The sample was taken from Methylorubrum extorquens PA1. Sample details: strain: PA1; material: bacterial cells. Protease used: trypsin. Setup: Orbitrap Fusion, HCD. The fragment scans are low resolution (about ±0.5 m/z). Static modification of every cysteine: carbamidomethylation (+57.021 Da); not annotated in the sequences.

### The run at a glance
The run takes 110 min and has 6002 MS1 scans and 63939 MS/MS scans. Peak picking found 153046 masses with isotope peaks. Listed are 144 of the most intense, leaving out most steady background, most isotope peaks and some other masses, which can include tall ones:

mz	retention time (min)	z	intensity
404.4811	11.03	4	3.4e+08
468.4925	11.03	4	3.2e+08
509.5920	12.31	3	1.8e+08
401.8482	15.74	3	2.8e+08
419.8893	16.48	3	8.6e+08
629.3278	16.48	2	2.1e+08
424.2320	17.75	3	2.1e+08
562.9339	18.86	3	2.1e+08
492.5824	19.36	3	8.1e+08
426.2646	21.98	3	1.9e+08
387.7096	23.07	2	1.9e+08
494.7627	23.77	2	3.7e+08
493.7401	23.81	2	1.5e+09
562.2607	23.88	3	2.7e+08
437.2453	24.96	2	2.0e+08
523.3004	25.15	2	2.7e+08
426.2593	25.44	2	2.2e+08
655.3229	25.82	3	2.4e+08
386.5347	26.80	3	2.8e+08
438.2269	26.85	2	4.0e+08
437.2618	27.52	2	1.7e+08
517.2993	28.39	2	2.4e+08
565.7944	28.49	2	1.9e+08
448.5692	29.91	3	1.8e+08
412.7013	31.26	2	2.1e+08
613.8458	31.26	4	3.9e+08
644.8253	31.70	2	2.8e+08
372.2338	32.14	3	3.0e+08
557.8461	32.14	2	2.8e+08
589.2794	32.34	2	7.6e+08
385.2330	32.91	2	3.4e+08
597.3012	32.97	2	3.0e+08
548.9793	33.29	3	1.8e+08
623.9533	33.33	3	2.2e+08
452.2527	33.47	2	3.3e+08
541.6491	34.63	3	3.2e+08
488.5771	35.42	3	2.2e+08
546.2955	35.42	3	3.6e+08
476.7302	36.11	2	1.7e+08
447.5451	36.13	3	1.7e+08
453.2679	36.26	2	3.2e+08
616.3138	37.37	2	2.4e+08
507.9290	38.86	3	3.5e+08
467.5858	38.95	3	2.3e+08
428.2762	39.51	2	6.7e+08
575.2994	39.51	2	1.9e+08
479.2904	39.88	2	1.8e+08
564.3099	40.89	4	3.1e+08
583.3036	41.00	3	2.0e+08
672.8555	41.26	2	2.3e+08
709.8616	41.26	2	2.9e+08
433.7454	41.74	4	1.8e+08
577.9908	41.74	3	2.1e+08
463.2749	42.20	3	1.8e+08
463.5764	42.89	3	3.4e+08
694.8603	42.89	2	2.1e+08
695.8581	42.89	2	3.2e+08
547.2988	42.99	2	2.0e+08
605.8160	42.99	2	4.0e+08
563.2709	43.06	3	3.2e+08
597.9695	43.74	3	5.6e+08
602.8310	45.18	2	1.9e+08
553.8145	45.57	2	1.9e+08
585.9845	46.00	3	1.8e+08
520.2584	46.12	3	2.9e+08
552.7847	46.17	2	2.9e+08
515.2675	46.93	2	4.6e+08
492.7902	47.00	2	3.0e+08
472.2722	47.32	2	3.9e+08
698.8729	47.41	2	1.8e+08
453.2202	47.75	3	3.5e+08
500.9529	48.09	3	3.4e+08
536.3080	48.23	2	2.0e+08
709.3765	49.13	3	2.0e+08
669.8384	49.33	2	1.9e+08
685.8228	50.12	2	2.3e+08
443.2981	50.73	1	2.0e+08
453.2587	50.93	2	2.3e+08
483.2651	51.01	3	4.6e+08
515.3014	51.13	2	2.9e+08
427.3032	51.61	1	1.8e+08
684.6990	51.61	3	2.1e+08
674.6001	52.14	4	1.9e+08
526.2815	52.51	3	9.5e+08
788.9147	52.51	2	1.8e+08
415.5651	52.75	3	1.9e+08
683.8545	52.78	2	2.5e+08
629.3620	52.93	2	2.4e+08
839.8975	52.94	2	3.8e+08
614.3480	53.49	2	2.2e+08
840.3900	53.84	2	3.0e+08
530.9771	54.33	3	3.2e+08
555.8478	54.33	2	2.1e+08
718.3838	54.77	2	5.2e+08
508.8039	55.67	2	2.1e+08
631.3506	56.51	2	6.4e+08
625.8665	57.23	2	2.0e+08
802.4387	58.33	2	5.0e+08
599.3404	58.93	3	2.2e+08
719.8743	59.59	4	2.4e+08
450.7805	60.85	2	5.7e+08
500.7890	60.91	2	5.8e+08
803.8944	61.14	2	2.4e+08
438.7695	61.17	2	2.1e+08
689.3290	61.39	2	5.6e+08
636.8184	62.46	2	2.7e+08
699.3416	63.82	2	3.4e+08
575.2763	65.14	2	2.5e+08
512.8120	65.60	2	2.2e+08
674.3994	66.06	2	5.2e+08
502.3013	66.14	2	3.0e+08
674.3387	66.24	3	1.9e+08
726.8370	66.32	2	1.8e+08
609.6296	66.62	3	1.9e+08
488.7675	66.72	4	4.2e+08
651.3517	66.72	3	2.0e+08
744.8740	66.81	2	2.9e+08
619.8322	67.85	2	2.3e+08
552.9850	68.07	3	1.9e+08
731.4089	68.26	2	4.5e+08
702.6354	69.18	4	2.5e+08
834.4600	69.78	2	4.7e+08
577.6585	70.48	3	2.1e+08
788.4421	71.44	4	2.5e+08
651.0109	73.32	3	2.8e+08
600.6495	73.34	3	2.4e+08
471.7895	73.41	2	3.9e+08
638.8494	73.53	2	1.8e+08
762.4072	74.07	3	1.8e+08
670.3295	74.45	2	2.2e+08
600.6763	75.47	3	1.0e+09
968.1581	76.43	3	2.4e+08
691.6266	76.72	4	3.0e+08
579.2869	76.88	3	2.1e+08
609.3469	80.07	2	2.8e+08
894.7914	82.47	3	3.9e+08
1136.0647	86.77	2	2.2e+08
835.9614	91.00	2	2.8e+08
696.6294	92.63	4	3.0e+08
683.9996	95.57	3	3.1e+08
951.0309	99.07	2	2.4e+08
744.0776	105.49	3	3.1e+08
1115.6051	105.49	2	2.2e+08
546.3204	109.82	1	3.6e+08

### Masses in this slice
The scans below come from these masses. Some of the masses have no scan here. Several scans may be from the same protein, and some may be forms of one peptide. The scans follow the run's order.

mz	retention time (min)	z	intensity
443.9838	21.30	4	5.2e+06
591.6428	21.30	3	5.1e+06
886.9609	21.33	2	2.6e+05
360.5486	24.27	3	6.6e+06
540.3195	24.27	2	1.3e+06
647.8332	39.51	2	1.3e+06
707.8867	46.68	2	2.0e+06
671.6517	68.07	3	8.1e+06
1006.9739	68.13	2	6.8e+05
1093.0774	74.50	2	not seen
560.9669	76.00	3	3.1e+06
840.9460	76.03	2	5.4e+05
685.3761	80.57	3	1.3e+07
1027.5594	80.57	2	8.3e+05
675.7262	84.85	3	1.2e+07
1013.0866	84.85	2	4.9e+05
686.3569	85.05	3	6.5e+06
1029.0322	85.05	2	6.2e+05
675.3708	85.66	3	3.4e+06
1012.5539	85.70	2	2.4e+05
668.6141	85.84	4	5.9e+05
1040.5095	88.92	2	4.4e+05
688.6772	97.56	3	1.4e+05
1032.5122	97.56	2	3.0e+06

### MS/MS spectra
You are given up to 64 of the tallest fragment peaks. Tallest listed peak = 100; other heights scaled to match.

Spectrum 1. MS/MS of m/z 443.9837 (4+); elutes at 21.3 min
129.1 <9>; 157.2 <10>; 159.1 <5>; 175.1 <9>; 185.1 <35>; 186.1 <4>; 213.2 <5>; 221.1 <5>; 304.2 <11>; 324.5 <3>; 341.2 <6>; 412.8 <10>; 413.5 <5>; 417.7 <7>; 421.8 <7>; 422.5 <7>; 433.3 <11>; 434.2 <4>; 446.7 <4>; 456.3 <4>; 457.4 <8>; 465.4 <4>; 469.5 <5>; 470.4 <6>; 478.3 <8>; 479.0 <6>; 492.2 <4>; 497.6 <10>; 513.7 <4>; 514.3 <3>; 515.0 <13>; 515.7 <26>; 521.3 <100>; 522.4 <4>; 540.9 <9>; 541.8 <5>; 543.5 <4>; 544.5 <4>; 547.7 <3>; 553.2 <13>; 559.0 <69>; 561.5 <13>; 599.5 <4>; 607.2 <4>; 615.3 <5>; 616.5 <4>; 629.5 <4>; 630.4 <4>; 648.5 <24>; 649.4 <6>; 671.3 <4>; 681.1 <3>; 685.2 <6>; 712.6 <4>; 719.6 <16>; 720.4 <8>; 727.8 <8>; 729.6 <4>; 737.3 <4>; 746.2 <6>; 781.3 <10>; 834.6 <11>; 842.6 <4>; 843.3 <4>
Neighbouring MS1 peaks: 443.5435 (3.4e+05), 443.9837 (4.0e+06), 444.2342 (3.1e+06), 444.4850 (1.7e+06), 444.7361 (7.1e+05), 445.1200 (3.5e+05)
Candidate: VLAIREEKDASQEER
Confidence: firm
Also possible: none found
Source protein: a variant or close relative of Bifunctional protein GlmU (glmU, A0AAX3WD48, Methylorubrum extorquens)
Peak labels: y13^3+ (521.3), y14^3+ (559.0), a2 (185.1), y5 (648.5), y6 (719.6), y4 (561.5), y2 (304.2), y3 (433.3), y7 (834.6), y1-H2O (157.2), y13^2+ (781.3), y12^3+ (497.6), y1 (175.1), y6 iso1 (720.4), b8^2+ (470.4), y5 iso1 (649.4), b2 (213.2), y3 iso1 (434.2)

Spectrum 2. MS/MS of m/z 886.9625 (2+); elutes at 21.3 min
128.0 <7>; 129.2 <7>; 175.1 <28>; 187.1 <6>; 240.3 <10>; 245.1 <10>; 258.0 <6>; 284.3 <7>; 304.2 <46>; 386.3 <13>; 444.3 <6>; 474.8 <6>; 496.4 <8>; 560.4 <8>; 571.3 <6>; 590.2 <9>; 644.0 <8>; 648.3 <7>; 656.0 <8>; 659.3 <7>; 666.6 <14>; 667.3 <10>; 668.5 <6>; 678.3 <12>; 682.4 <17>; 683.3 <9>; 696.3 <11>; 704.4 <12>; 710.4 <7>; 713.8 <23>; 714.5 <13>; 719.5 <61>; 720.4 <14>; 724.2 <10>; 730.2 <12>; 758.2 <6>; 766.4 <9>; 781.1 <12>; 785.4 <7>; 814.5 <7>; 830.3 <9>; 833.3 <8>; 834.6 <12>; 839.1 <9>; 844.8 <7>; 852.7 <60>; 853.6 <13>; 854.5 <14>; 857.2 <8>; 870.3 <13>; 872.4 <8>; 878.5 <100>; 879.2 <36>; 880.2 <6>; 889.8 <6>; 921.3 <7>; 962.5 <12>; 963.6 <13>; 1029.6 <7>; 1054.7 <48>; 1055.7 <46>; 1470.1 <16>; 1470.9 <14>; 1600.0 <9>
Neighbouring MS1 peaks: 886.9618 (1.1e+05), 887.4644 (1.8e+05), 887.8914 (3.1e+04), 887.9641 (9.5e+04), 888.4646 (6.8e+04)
Same neutral mass as scan 1, at another charge and at about the same time. Shared peaks include scan 1's y1, y2, y5, y6, y7 and y13^2+.
Candidate: VLAIREEKDASQEER
Confidence: firm
Also possible: none found
Source protein: a variant or close relative of Bifunctional protein GlmU (glmU, A0AAX3WD48, Methylorubrum extorquens)
Peak labels: y6 (719.5), b9 (1054.7), y2 (304.2), y1 (175.1), b6 (682.4), b13 (1470.1), y6 iso1 (720.4), b13 iso1 (1470.9), y7 (834.6), y13^2+ (781.1), y8 (962.5), b6 iso1 (683.3), y5 (648.3), b3 (284.3)

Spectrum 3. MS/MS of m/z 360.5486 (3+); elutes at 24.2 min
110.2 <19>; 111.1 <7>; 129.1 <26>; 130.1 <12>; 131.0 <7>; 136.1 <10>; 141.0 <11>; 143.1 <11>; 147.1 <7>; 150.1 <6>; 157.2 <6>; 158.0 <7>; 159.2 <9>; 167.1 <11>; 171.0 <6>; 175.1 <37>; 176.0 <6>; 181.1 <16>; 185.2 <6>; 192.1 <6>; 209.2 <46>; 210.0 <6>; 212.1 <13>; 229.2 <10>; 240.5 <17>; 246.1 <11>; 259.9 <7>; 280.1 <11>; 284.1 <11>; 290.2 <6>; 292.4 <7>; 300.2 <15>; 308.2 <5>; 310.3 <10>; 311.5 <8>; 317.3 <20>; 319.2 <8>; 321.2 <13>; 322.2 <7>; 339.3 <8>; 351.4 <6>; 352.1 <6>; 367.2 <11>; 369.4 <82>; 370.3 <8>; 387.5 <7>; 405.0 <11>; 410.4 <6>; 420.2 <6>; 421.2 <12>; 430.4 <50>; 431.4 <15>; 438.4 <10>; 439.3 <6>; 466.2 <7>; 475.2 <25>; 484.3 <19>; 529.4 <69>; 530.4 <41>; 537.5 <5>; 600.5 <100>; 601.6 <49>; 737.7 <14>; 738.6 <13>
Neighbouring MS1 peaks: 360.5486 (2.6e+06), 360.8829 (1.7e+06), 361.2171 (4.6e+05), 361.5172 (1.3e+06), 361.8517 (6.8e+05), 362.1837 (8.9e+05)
Candidate: LGTAHAVLAAR
Confidence: firm
Also possible: none found
Source protein: Bifunctional protein GlmU (glmU, A0AAX3WD48, Methylorubrum extorquens)
Peak labels: y6 (600.5), y7^2+ (369.4), y5 (529.4), y4 (430.4), y6 iso1 (601.6), y1 (175.1), y3 (317.3), imm(H) (110.2), y4 iso1 (431.4), a2 (143.1), y8^2+ (405.0), y2 (246.1), y2-NH3 (229.2), y3^2+ (159.2), y1-H2O (157.2)

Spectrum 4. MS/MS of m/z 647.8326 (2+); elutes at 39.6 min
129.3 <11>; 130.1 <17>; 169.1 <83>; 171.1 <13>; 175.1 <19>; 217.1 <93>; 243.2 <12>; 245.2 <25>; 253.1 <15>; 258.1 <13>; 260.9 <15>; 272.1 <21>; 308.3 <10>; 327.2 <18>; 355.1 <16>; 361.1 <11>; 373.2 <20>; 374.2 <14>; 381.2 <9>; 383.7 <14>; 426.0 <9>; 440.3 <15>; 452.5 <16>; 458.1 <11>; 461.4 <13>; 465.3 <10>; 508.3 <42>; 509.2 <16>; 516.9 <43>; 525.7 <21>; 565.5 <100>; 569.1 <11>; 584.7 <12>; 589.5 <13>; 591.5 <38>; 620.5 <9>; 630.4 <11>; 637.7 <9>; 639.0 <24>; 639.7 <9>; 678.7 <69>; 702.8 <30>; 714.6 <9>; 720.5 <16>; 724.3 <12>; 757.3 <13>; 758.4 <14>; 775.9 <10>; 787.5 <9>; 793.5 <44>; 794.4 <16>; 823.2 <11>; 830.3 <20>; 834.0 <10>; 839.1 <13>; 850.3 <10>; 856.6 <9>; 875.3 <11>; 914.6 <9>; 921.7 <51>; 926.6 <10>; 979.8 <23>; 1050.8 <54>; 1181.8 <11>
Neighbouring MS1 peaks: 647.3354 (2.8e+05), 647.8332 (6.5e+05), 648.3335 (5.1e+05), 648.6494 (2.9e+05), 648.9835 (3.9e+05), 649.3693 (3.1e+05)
Candidate: LMEGADIGPHVR
Confidence: firm
Also possible: none found
Source protein: Bifunctional protein GlmU (glmU, A0AAX3WD48, Methylorubrum extorquens)
Peak labels: y5 (565.5), a2 (217.1), y6 (678.7), y10 (1050.8), y9 (921.7), y7 (793.5), y4 (508.3), y11^2+ (591.5), b2 (245.2), parent-H2O^2+ (639.0), y1 (175.1), y7 iso1 (794.4), y4 iso1 (509.2), y9^2+ (461.4), y11 (1181.8), b8 (787.5)

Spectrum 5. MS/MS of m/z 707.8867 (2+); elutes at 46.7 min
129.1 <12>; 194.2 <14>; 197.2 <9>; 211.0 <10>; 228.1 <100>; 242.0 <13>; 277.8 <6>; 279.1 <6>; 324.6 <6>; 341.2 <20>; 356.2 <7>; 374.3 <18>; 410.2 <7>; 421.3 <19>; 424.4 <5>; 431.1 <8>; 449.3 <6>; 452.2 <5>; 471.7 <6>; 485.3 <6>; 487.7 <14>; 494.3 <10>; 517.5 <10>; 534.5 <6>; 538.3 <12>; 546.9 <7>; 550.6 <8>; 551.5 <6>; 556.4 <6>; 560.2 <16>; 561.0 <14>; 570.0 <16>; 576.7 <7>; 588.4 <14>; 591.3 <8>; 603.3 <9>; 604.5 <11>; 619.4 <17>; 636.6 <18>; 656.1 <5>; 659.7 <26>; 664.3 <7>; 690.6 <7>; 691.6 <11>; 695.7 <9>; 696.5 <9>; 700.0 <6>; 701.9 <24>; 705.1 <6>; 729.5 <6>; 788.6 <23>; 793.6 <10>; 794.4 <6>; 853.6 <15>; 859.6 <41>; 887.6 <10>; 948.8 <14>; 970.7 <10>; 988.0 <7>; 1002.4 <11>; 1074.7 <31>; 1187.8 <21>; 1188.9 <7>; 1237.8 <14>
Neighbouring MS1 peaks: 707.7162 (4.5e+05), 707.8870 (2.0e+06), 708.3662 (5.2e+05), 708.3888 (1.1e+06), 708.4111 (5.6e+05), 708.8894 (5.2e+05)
Candidate: VQLSQAEATIQAR
Confidence: firm
Also possible: none found
Source protein: Bifunctional protein GlmU (glmU, A0AAX3WD48, Methylorubrum extorquens)
Peak labels: b2 (228.1), y8 (859.6), y10 (1074.7), y6 (659.7), y7 (788.6), y11 (1187.8), b3 (341.2), y3 (374.3), y5 (588.4), b5-H2O (538.3), y9^2+ (494.3), y11 iso1 (1188.9), b4-H2O (410.2), b5 (556.4)

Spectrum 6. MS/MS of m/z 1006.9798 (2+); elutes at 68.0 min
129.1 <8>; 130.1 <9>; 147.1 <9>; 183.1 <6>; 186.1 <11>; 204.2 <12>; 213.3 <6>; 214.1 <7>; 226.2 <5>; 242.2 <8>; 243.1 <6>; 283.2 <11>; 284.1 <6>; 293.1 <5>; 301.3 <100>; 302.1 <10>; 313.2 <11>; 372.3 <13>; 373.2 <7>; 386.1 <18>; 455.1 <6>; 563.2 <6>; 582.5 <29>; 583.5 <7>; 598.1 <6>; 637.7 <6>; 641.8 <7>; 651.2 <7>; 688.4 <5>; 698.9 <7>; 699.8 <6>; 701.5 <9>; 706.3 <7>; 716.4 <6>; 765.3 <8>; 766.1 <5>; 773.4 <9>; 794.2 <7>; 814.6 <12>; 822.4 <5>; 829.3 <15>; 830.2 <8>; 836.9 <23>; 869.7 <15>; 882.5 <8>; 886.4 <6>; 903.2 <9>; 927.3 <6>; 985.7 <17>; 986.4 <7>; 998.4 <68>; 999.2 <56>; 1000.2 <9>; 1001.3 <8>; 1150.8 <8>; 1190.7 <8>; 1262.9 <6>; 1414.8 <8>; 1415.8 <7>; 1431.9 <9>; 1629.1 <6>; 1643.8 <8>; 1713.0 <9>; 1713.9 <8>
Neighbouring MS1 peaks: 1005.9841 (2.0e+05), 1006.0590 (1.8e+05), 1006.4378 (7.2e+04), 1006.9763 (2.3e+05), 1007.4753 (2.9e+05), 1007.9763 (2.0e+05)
Candidate: CPQPMHIDSSFMPLAPGK
Confidence: good
Also possible: none found
Source protein: Amidinotransferase (gatm, A0A1S1P0T0, Methylorubrum extorquens)
Peak labels: y3 (301.3), parent-H2O^2+ (998.4), y6 (582.5), b3 (386.1), y16-H2O^2+ (869.7), y4 (372.3), y15^2+ (814.6), y2 (204.2), y2-H2O (186.1), y3-H2O (283.2), b12 (1431.9), b15 (1713.0), y1-NH3 (130.1), y1 (147.1), b12-NH3 (1414.8), b15 iso1 (1713.9), y1-H2O (129.1), b12-NH3 iso1 (1415.8), y6 iso1 (583.5), y17^2+ (927.3), b12^2+ (716.4)

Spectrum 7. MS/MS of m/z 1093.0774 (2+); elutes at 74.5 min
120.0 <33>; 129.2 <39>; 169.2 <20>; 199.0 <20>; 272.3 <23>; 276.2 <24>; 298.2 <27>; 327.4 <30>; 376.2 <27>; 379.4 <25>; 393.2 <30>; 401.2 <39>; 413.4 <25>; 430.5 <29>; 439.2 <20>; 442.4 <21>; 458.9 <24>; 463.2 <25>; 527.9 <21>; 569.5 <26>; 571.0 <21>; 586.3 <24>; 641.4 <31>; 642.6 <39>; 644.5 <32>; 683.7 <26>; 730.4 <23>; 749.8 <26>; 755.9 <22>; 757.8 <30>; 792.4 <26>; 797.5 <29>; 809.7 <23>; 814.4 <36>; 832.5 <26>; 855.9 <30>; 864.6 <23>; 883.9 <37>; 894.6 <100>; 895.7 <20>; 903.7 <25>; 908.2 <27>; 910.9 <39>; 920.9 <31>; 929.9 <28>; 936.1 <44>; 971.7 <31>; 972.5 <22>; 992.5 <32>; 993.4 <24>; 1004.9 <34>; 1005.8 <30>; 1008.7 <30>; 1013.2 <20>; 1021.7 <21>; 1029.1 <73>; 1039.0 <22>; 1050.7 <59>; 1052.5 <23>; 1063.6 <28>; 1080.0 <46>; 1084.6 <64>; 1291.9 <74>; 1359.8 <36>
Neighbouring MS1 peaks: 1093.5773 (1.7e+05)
Candidate: KWDVLIAPRPDPVEGFMSK
Confidence: firm
Also possible: none found
Source protein: Amidinotransferase (gatm, A0A1S1P0T0, Methylorubrum extorquens)
Peak labels: y8 (894.6), b11 (1291.9), y18^2+ (1029.1), y17^2+ (936.1), y1-H2O (129.2), b5 (642.6), y12 (1359.8), y7 (797.5), b2-NH3 (298.2), y5 (569.5), b3-NH3 (413.4)

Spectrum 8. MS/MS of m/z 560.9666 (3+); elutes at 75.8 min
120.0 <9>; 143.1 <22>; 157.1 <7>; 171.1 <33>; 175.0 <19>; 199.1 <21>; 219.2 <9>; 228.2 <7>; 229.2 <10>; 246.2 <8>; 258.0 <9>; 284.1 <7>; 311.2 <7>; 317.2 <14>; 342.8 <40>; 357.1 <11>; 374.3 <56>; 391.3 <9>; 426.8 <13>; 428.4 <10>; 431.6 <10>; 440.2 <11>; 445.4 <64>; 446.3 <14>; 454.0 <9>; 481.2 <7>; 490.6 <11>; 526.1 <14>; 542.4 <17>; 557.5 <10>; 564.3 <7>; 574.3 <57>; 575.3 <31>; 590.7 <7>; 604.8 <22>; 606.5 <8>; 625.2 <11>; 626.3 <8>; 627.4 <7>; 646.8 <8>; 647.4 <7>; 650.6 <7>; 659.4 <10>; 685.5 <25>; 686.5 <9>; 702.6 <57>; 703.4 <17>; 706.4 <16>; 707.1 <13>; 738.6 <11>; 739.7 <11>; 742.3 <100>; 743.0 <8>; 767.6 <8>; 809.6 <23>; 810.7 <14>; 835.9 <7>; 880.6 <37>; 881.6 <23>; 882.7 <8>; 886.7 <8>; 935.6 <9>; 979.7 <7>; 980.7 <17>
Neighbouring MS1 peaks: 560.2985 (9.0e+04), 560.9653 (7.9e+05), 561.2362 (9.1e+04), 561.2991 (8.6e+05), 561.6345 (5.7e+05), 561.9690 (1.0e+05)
Candidate: SMLGHVLAAVQEAGAAR
Confidence: firm
Also possible: none found
Source protein: Bifunctional protein GlmU (glmU, A0AAX3WD48, Methylorubrum extorquens)
Peak labels: y5 (445.4), y7 (702.6), y6 (574.3), y4 (374.3), b9 (880.6), y7-NH3 (685.5), b8 (809.6), b9 iso1 (881.6), y1 (175.0), y7 iso1 (703.4), b5 or y16-H2O^3+ (526.1), y3 (317.2), y5 iso1 (446.3), b8 iso1 (810.7), b7 (738.6), b6 (625.2), b10^2+ (490.6), y2-NH3 (229.2), b2 (219.2), y7-NH3 iso1 (686.5), y2 (246.2), y13^2+ (646.8), b10-H2O^2+ (481.2), y2-H2O (228.2), b10 (979.7), y1-H2O (157.1)

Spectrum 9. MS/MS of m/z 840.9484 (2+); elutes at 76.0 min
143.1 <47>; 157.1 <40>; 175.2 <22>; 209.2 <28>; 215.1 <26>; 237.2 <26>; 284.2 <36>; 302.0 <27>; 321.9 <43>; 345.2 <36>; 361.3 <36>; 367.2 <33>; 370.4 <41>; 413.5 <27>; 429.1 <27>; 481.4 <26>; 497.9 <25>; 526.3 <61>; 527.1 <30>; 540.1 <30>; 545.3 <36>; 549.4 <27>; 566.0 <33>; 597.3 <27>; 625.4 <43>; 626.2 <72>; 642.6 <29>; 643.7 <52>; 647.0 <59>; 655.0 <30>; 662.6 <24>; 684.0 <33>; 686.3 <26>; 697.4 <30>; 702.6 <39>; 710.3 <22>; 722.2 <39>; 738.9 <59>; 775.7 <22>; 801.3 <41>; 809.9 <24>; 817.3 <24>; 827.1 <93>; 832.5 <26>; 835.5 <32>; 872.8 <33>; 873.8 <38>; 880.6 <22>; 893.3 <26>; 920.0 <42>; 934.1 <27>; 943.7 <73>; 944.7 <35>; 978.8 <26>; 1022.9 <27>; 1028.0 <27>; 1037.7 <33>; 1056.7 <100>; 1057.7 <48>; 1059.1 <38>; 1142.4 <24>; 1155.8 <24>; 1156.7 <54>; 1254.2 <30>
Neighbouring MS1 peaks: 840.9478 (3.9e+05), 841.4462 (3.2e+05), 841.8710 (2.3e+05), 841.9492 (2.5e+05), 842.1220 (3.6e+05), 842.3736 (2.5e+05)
The same neutral mass as scan 8, at another charge and at about the same time. The peaks in common include that scan's b6, b9, y1, y7 and y13^2+.
Candidate: SMLGHVLAAVQEAGAAR
Confidence: firm
Also possible: none found
Source protein: Bifunctional protein GlmU (glmU, A0AAX3WD48, Methylorubrum extorquens)
Peak labels: y11 (1056.7), y10 (943.7), b5 (526.3), y13^2+ (647.0), y11 iso1 (1057.7), b6 (625.4), y8 (801.3), y7 (702.6), y10 iso1 (944.7), y9 (872.8), a6 (597.3), y12 (1155.8), y1 (175.2), b9 (880.6)

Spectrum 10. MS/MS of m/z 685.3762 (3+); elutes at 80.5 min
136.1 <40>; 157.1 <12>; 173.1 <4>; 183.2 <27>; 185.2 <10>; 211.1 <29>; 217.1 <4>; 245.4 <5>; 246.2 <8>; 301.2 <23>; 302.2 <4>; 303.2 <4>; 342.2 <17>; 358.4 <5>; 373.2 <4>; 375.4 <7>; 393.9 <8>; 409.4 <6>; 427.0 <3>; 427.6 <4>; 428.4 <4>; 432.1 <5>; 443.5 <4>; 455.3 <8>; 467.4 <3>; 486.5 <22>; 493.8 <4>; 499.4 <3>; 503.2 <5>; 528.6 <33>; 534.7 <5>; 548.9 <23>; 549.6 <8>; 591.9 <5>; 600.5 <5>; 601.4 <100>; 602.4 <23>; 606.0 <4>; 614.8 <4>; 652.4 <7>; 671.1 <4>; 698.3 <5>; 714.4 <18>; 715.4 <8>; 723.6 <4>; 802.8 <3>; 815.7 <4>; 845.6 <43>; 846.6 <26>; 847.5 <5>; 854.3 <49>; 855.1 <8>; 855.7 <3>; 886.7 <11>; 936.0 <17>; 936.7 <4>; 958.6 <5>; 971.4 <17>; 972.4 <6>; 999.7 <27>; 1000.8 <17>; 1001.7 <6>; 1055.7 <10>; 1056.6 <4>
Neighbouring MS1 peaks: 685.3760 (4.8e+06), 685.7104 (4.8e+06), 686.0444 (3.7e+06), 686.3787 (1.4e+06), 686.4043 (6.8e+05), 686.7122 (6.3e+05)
Candidate: LAYPIRDGIPIMLPEEAR
Confidence: firm
Also possible: none found
Source protein: UPF0434 protein BK022_18680 (BK022_18680, A0A1S1P316, Methylorubrum extorquens)
Peak labels: y5 (601.4), y15^2+ (854.3), y7 (845.6), imm(Y) (136.1), y9^2+ (528.6), b9 (999.7), y7 iso1 (846.6), b10^2+ (548.9), y5^2+ (301.2), y5 iso1 (602.4), y6 (714.4), y16^2+ (936.0), b9 iso1 (1000.8), y17^2+ (971.4), b2 (185.2), y9 (1055.7), y6 iso1 (715.4), y2 (246.2), y3 (375.4), y8 (958.6), y9 iso1 (1056.6)

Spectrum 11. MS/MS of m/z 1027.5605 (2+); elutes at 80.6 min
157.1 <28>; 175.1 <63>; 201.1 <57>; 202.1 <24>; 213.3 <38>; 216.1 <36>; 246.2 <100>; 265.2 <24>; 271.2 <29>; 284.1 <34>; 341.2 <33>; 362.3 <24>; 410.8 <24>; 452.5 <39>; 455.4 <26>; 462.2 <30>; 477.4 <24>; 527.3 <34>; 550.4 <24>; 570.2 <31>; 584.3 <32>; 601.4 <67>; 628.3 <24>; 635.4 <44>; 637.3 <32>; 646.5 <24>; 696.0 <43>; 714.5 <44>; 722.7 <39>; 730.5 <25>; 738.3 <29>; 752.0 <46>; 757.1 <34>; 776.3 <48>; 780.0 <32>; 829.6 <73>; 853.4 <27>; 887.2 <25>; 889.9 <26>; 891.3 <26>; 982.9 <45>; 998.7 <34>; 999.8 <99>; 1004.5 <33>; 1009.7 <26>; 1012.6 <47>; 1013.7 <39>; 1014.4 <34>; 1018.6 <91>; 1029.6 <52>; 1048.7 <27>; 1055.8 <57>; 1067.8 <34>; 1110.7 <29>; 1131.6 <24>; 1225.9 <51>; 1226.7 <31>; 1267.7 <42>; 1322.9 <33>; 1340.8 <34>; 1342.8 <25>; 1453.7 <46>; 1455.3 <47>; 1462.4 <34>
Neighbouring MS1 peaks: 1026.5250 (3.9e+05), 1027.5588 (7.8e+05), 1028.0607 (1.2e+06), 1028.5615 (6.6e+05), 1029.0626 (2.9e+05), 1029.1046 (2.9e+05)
Same neutral mass as scan 10, in a different charge state and at about the same time. Shared peaks include that scan's b9, y2, y5 and y9.
Candidate: LAYPIRDGIPIMLPEEAR
Confidence: good
Also possible: none found
Source protein: UPF0434 protein BK022_18680 (BK022_18680, A0A1S1P316, Methylorubrum extorquens)
Peak labels: y2 (246.2), b9 (999.8), parent-H2O^2+ (1018.6), b7 (829.6), y5 (601.4), y1 (175.1), y9 (1055.8), y11 (1225.9), y6 or b6 (714.5), y12 (1340.8), y11 iso1 (1226.7), a2 or y1-H2O (157.1)

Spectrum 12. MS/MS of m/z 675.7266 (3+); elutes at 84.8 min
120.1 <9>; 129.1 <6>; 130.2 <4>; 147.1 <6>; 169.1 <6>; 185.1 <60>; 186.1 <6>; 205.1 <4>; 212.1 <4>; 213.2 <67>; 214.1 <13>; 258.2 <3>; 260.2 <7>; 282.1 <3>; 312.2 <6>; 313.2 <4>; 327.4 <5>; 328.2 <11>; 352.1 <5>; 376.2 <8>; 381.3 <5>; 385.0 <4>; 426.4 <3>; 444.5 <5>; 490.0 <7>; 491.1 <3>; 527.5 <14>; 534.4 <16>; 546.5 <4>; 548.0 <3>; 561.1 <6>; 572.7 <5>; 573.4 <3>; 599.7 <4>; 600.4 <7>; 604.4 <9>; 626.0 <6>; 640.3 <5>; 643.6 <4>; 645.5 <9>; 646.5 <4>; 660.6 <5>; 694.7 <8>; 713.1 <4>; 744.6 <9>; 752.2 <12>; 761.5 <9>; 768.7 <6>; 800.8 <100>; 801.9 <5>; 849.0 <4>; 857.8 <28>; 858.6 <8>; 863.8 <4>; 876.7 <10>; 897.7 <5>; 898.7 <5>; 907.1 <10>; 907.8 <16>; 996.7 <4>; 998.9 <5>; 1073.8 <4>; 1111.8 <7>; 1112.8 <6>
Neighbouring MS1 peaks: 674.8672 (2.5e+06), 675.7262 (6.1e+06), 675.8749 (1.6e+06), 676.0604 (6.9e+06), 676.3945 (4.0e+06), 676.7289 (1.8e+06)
Candidate: VLVNPDYIDVEKLPAVLK
Confidence: firm
Also possible: none found
Source protein: Amidinotransferase (gatm, A0A1S1P0T0, Methylorubrum extorquens)
Peak labels: y14^2+ (800.8), b2 (213.2), a2 (185.1), y15^2+ (857.8), y14^3+ (534.4), y5 (527.5), y13^2+ (752.2), y16^2+ (907.1), y12^2+ (694.7), y2 (260.2), y10 (1111.8), y1 (147.1), y7 (768.7), y10 iso1 (1112.8), b3 (312.2), y8 (897.7), y9 (996.7), b4 (426.4)

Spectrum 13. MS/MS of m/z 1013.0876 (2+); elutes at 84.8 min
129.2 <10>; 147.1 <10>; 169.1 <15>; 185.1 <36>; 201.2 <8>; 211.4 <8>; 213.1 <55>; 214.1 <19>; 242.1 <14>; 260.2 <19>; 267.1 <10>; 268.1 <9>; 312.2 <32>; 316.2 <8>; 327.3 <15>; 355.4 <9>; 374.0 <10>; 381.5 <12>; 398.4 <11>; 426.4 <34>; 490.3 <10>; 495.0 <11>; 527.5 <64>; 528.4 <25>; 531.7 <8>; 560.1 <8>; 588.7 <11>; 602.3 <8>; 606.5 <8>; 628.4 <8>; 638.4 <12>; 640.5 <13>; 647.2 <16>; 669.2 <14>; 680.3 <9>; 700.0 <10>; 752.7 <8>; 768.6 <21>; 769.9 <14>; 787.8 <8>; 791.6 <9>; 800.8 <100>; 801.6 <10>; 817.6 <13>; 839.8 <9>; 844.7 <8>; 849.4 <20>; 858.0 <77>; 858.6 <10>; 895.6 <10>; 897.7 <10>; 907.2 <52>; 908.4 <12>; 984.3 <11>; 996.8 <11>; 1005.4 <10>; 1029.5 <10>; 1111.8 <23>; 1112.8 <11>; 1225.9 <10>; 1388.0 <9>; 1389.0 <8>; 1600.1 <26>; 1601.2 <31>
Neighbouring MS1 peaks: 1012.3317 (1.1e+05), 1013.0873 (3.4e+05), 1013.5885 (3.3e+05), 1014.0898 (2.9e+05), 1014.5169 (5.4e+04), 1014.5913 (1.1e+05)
Same neutral mass as scan 12, in a different charge state and at about the same time. The peaks in common include scan 12's y2, y5, y7, y8, y9, y10, y14^2+ and y16^2+.
Candidate: VLVNPDYIDVEKLPAVLK
Confidence: firm
Also possible: none found
Source protein: Amidinotransferase (gatm, A0A1S1P0T0, Methylorubrum extorquens)
Peak labels: y14^2+ (800.8), y5 (527.5), b2 (213.1), y16^2+ (907.2), a2 (185.1), b4 (426.4), b3 (312.2), y14 iso1 (1601.2), y14 (1600.1), y5 iso1 (528.4), y10 (1111.8), y7 (768.6), y2 (260.2), y2-H2O (242.1), y6 (640.5), b6 (638.4), y9 (996.8), a4 (398.4), y10 iso1 (1112.8), b9 (1029.5), y1-H2O (129.2), y1 (147.1), y8 (897.7), y12 (1388.0), y12 iso1 (1389.0)

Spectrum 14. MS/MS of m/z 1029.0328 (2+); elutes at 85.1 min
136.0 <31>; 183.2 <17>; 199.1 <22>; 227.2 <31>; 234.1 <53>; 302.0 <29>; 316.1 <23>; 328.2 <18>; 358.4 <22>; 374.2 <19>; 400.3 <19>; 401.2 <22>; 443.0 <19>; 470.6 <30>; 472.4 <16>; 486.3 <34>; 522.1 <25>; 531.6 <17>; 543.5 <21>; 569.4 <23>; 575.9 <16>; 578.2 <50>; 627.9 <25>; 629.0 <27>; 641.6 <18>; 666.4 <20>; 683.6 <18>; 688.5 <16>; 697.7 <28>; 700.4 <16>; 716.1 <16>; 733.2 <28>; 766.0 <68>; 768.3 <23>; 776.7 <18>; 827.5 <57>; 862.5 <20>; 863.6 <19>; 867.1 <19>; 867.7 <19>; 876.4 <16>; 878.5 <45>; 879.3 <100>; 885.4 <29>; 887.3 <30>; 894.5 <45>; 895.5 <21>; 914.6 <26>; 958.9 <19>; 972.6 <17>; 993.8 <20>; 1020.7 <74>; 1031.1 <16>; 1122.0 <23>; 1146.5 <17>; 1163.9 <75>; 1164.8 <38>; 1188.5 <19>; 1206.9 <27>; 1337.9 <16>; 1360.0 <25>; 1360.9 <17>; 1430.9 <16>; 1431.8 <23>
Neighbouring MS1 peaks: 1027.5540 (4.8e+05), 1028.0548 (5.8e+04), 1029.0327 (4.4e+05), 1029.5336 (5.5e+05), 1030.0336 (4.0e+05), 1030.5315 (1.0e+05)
Relative to scan 7, the neutral mass is about 128.09 Da lighter. Recurring here: scan 7's y5 and y8. Shifted by that mass: that scan's b11 to 1163.9 (b10 here).
Candidate: WDVLIAPRPDPVEGFMSK
Confidence: good
Also possible: none found
Source protein: Amidinotransferase (gatm, A0A1S1P0T0, Methylorubrum extorquens)
Peak labels: b10 (1163.9), y2 (234.1), y16^2+ (878.5), y8 (894.5), b10 iso1 (1164.8), a4 (486.3), b2 (302.0), b12 or y12 (1360.0), y5 (569.4), b3 (401.2), y8 iso1 (895.5), y13^2+ (716.1), y13 (1430.9)

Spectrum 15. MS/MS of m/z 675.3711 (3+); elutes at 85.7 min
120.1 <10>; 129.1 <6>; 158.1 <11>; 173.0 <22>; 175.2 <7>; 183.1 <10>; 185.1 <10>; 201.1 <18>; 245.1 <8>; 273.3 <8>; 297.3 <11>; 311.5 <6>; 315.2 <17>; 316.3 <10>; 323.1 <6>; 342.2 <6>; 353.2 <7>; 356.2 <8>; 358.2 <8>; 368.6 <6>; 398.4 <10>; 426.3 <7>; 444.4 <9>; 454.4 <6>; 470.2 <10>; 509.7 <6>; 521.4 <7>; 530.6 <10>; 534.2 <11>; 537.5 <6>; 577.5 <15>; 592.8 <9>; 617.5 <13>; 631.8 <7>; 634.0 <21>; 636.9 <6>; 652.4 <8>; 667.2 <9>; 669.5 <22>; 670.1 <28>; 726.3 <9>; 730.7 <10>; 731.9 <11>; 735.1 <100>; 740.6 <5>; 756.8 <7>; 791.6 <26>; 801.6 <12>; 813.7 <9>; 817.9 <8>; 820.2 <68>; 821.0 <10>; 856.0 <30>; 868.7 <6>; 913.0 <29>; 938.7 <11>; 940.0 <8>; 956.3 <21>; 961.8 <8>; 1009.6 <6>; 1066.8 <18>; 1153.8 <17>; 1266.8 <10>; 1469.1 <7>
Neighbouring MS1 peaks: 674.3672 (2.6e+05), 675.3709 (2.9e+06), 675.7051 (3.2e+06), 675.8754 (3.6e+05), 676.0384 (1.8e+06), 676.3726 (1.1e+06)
Candidate: LSNAGLMALSGAHALSLLER
Confidence: firm
Also possible: none found
Source protein: Bifunctional protein GlmU (glmU, A0AAX3WD48, Methylorubrum extorquens)
Peak labels: y14^2+ (735.1), y16^2+ (820.2), y17^2+ (856.0), y18^2+ (913.0), y15^2+ (791.6), y12^2+ (634.0), y19^2+ (956.3), b2 (201.1), y10 (1066.8), b3 (315.2), y11 (1153.8), y11^2+ (577.5), y5 (617.5), y7 (801.6), y8 (938.7), b3-H2O (297.3), y1-NH3 or b3^2+ (158.1), y10^2+ (534.2), y4 (530.6), b2-H2O (183.1), y12 (1266.8), y6 (730.7), y14-H2O^2+ (726.3), y1 (175.2), b5-NH3 (426.3), y14 (1469.1), y9 (1009.6), b8-H2O (740.6)

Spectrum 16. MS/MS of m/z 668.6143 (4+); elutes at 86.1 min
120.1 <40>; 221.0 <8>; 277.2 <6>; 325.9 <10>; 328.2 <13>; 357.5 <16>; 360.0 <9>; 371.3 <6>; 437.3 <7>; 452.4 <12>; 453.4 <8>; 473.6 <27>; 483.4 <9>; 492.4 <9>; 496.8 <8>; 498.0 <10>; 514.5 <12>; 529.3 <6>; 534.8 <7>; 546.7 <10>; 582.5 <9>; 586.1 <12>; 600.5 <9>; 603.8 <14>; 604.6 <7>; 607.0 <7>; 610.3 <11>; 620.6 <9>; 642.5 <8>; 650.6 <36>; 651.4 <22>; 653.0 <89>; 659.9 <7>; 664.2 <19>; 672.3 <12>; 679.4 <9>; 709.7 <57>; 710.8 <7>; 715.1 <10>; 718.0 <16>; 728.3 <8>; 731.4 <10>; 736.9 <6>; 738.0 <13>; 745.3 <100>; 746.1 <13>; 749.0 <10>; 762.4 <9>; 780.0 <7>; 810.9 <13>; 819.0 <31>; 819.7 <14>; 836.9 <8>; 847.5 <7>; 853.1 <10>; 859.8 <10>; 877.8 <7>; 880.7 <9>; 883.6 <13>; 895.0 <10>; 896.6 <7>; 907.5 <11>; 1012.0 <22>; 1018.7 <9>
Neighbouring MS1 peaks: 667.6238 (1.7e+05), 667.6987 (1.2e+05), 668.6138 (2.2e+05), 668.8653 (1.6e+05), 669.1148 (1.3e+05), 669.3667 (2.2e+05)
Candidate: LRAPLREGAAVAVLAFEAADPTGYGR
Confidence: good
Also possible: none found
Source protein: Bifunctional protein GlmU (glmU, A0AAX3WD48, Methylorubrum extorquens)
Peak labels: b15^2+ (745.3), b13^2+ (653.0), b14^2+ (709.7), imm(F) (120.1), y6 (650.6), y16^2+ or b16^2+ (819.0), b14^3+ (473.6), b20^2+ (1012.0), parent-H2O^4+ (664.2), b12^2+ (603.8), y4 (452.4), y9 (907.5), y6^2+ (325.9), b10-NH3 or y10-H2O (1018.7), y5^2+ (277.2)

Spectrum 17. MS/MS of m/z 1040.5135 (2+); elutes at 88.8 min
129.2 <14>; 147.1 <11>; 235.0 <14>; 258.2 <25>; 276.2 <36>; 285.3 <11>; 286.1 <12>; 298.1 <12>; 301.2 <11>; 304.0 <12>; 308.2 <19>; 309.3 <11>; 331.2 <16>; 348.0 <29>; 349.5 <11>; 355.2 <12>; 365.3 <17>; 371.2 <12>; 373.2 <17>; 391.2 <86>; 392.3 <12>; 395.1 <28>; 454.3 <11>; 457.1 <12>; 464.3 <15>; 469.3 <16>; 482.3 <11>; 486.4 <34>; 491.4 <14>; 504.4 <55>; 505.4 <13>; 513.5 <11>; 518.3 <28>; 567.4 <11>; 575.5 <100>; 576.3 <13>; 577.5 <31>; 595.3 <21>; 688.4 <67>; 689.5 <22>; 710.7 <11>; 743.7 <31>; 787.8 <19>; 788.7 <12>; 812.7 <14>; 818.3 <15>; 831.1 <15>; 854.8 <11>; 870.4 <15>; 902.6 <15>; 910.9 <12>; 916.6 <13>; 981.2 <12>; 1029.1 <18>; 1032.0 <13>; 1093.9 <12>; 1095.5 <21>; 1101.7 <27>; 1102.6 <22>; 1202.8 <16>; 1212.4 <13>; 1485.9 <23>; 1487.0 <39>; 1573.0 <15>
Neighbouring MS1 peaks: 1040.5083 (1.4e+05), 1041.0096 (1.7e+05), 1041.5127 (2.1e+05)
Candidate: ISM[Oxidation]CSPWTSINVLAIDEK
Confidence: firm
Also possible: none found
Source protein: Amidinotransferase (gatm, A0A1S1P0T0, Methylorubrum extorquens)
Peak labels: y5 (575.5), y3 (391.2), y6 (688.4), y4 (504.4), y2 (276.2), y4-H2O (486.4), y13^2+ (743.7), y10 (1101.7), y2-H2O (258.2), y13 (1485.9), y10 iso1 (1102.6), y6 iso1 (689.5), b5 (595.3), y3-H2O (373.2), b3-NH3 (331.2), y11 (1202.8), y14 (1573.0), y1-H2O (129.2), y4 iso1 (505.4), y5 iso1 (576.3), y3 iso1 (392.3), y1 (147.1), a5 (567.4)

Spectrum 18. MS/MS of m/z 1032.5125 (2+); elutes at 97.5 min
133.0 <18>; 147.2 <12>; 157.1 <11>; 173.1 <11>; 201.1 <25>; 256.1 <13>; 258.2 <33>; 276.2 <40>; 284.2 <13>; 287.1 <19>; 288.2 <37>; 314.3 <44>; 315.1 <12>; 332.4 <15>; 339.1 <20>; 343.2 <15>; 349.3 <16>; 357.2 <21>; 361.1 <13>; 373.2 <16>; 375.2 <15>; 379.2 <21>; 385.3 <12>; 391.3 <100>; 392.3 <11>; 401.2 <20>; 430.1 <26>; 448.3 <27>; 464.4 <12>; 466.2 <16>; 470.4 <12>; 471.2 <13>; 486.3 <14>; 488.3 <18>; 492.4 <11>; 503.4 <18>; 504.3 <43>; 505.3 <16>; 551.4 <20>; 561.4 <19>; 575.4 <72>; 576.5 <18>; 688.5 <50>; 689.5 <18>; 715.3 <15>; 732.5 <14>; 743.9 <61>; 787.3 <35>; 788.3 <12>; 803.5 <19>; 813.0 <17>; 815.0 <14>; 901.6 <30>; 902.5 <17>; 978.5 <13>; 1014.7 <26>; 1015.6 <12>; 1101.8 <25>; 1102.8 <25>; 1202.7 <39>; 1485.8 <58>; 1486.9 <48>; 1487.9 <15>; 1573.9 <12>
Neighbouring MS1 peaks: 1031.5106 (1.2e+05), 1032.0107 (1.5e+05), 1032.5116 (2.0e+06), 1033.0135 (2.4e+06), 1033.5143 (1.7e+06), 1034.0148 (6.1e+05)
Against scan 17, the neutral mass is about 16.00 Da lighter. Shared peaks include scan 17's y3, y4, y5, y6, y10, y11, y13 and y13^2+.
Candidate: ISMCSPWTSINVLAIDEK
Confidence: firm
Also possible: none found
Source protein: Amidinotransferase (gatm, A0A1S1P0T0, Methylorubrum extorquens)
Peak labels: y3 (391.3), y5 (575.4), y13^2+ (743.9), y13 (1485.8), y6 (688.5), y13 iso1 (1486.9), b3-H2O (314.3), y4 (504.3), y2 (276.2), y11 (1202.7), y14^2+ or y7 (787.3), y2-H2O (258.2), y8 (901.6), y9 (1014.7), y10 (1101.8), b2 (201.1), y10^2+ or a5 (551.4), b5-H2O (561.4), y5 iso1 (576.5), y6 iso1 (689.5), y8 iso1 (902.5), y3-H2O (373.2), y4 iso1 (505.3), b3 (332.4), y4-H2O (486.3), y9 iso1 (1015.6), y1 (147.2), a2 (173.1), b4 (492.4), y3 iso1 (392.3)

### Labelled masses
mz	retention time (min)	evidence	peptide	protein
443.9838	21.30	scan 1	VLAIREEKDASQEER	a variant or close relative of glmU
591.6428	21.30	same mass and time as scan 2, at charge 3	VLAIREEKDASQEER	a variant or close relative of glmU
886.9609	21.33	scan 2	VLAIREEKDASQEER	a variant or close relative of glmU
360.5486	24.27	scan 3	LGTAHAVLAAR	glmU
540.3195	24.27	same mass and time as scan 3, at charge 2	LGTAHAVLAAR	glmU
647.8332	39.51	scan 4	LMEGADIGPHVR	glmU
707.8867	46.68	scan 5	VQLSQAEATIQAR	glmU
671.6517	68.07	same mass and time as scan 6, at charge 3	CPQPMHIDSSFMPLAPGK	gatm
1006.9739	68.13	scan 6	CPQPMHIDSSFMPLAPGK	gatm
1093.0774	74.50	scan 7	KWDVLIAPRPDPVEGFMSK	gatm
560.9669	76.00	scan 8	SMLGHVLAAVQEAGAAR	glmU
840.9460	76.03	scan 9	SMLGHVLAAVQEAGAAR	glmU
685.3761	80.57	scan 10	LAYPIRDGIPIMLPEEAR	UPF0434 protein BK022_18680 (A0A1S1P316)
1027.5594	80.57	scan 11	LAYPIRDGIPIMLPEEAR	UPF0434 protein BK022_18680 (A0A1S1P316)
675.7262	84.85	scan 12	VLVNPDYIDVEKLPAVLK	gatm
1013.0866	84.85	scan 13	VLVNPDYIDVEKLPAVLK	gatm
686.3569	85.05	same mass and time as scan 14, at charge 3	WDVLIAPRPDPVEGFMSK	gatm
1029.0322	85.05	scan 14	WDVLIAPRPDPVEGFMSK	gatm
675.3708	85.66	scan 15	LSNAGLMALSGAHALSLLER	glmU
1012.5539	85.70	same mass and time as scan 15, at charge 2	LSNAGLMALSGAHALSLLER	glmU
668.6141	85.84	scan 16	LRAPLREGAAVAVLAFEAADPTGYGR	glmU
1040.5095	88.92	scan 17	ISM[Oxidation]CSPWTSINVLAIDEK	gatm
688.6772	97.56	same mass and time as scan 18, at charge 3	ISMCSPWTSINVLAIDEK	gatm
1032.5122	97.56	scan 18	ISMCSPWTSINVLAIDEK	gatm

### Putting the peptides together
- Scans 1, 2, 3, 4, 5, 8, 9, 15 and 16: 7 peptides of Bifunctional protein GlmU (glmU, A0AAX3WD48, Methylorubrum extorquens) or of its close relatives.
- Scans 6, 7, 12, 13, 14, 17 and 18: 5 peptides of Amidinotransferase (gatm, A0A1S1P0T0, Methylorubrum extorquens). These scans cover residues 271-343 of its 397 residues.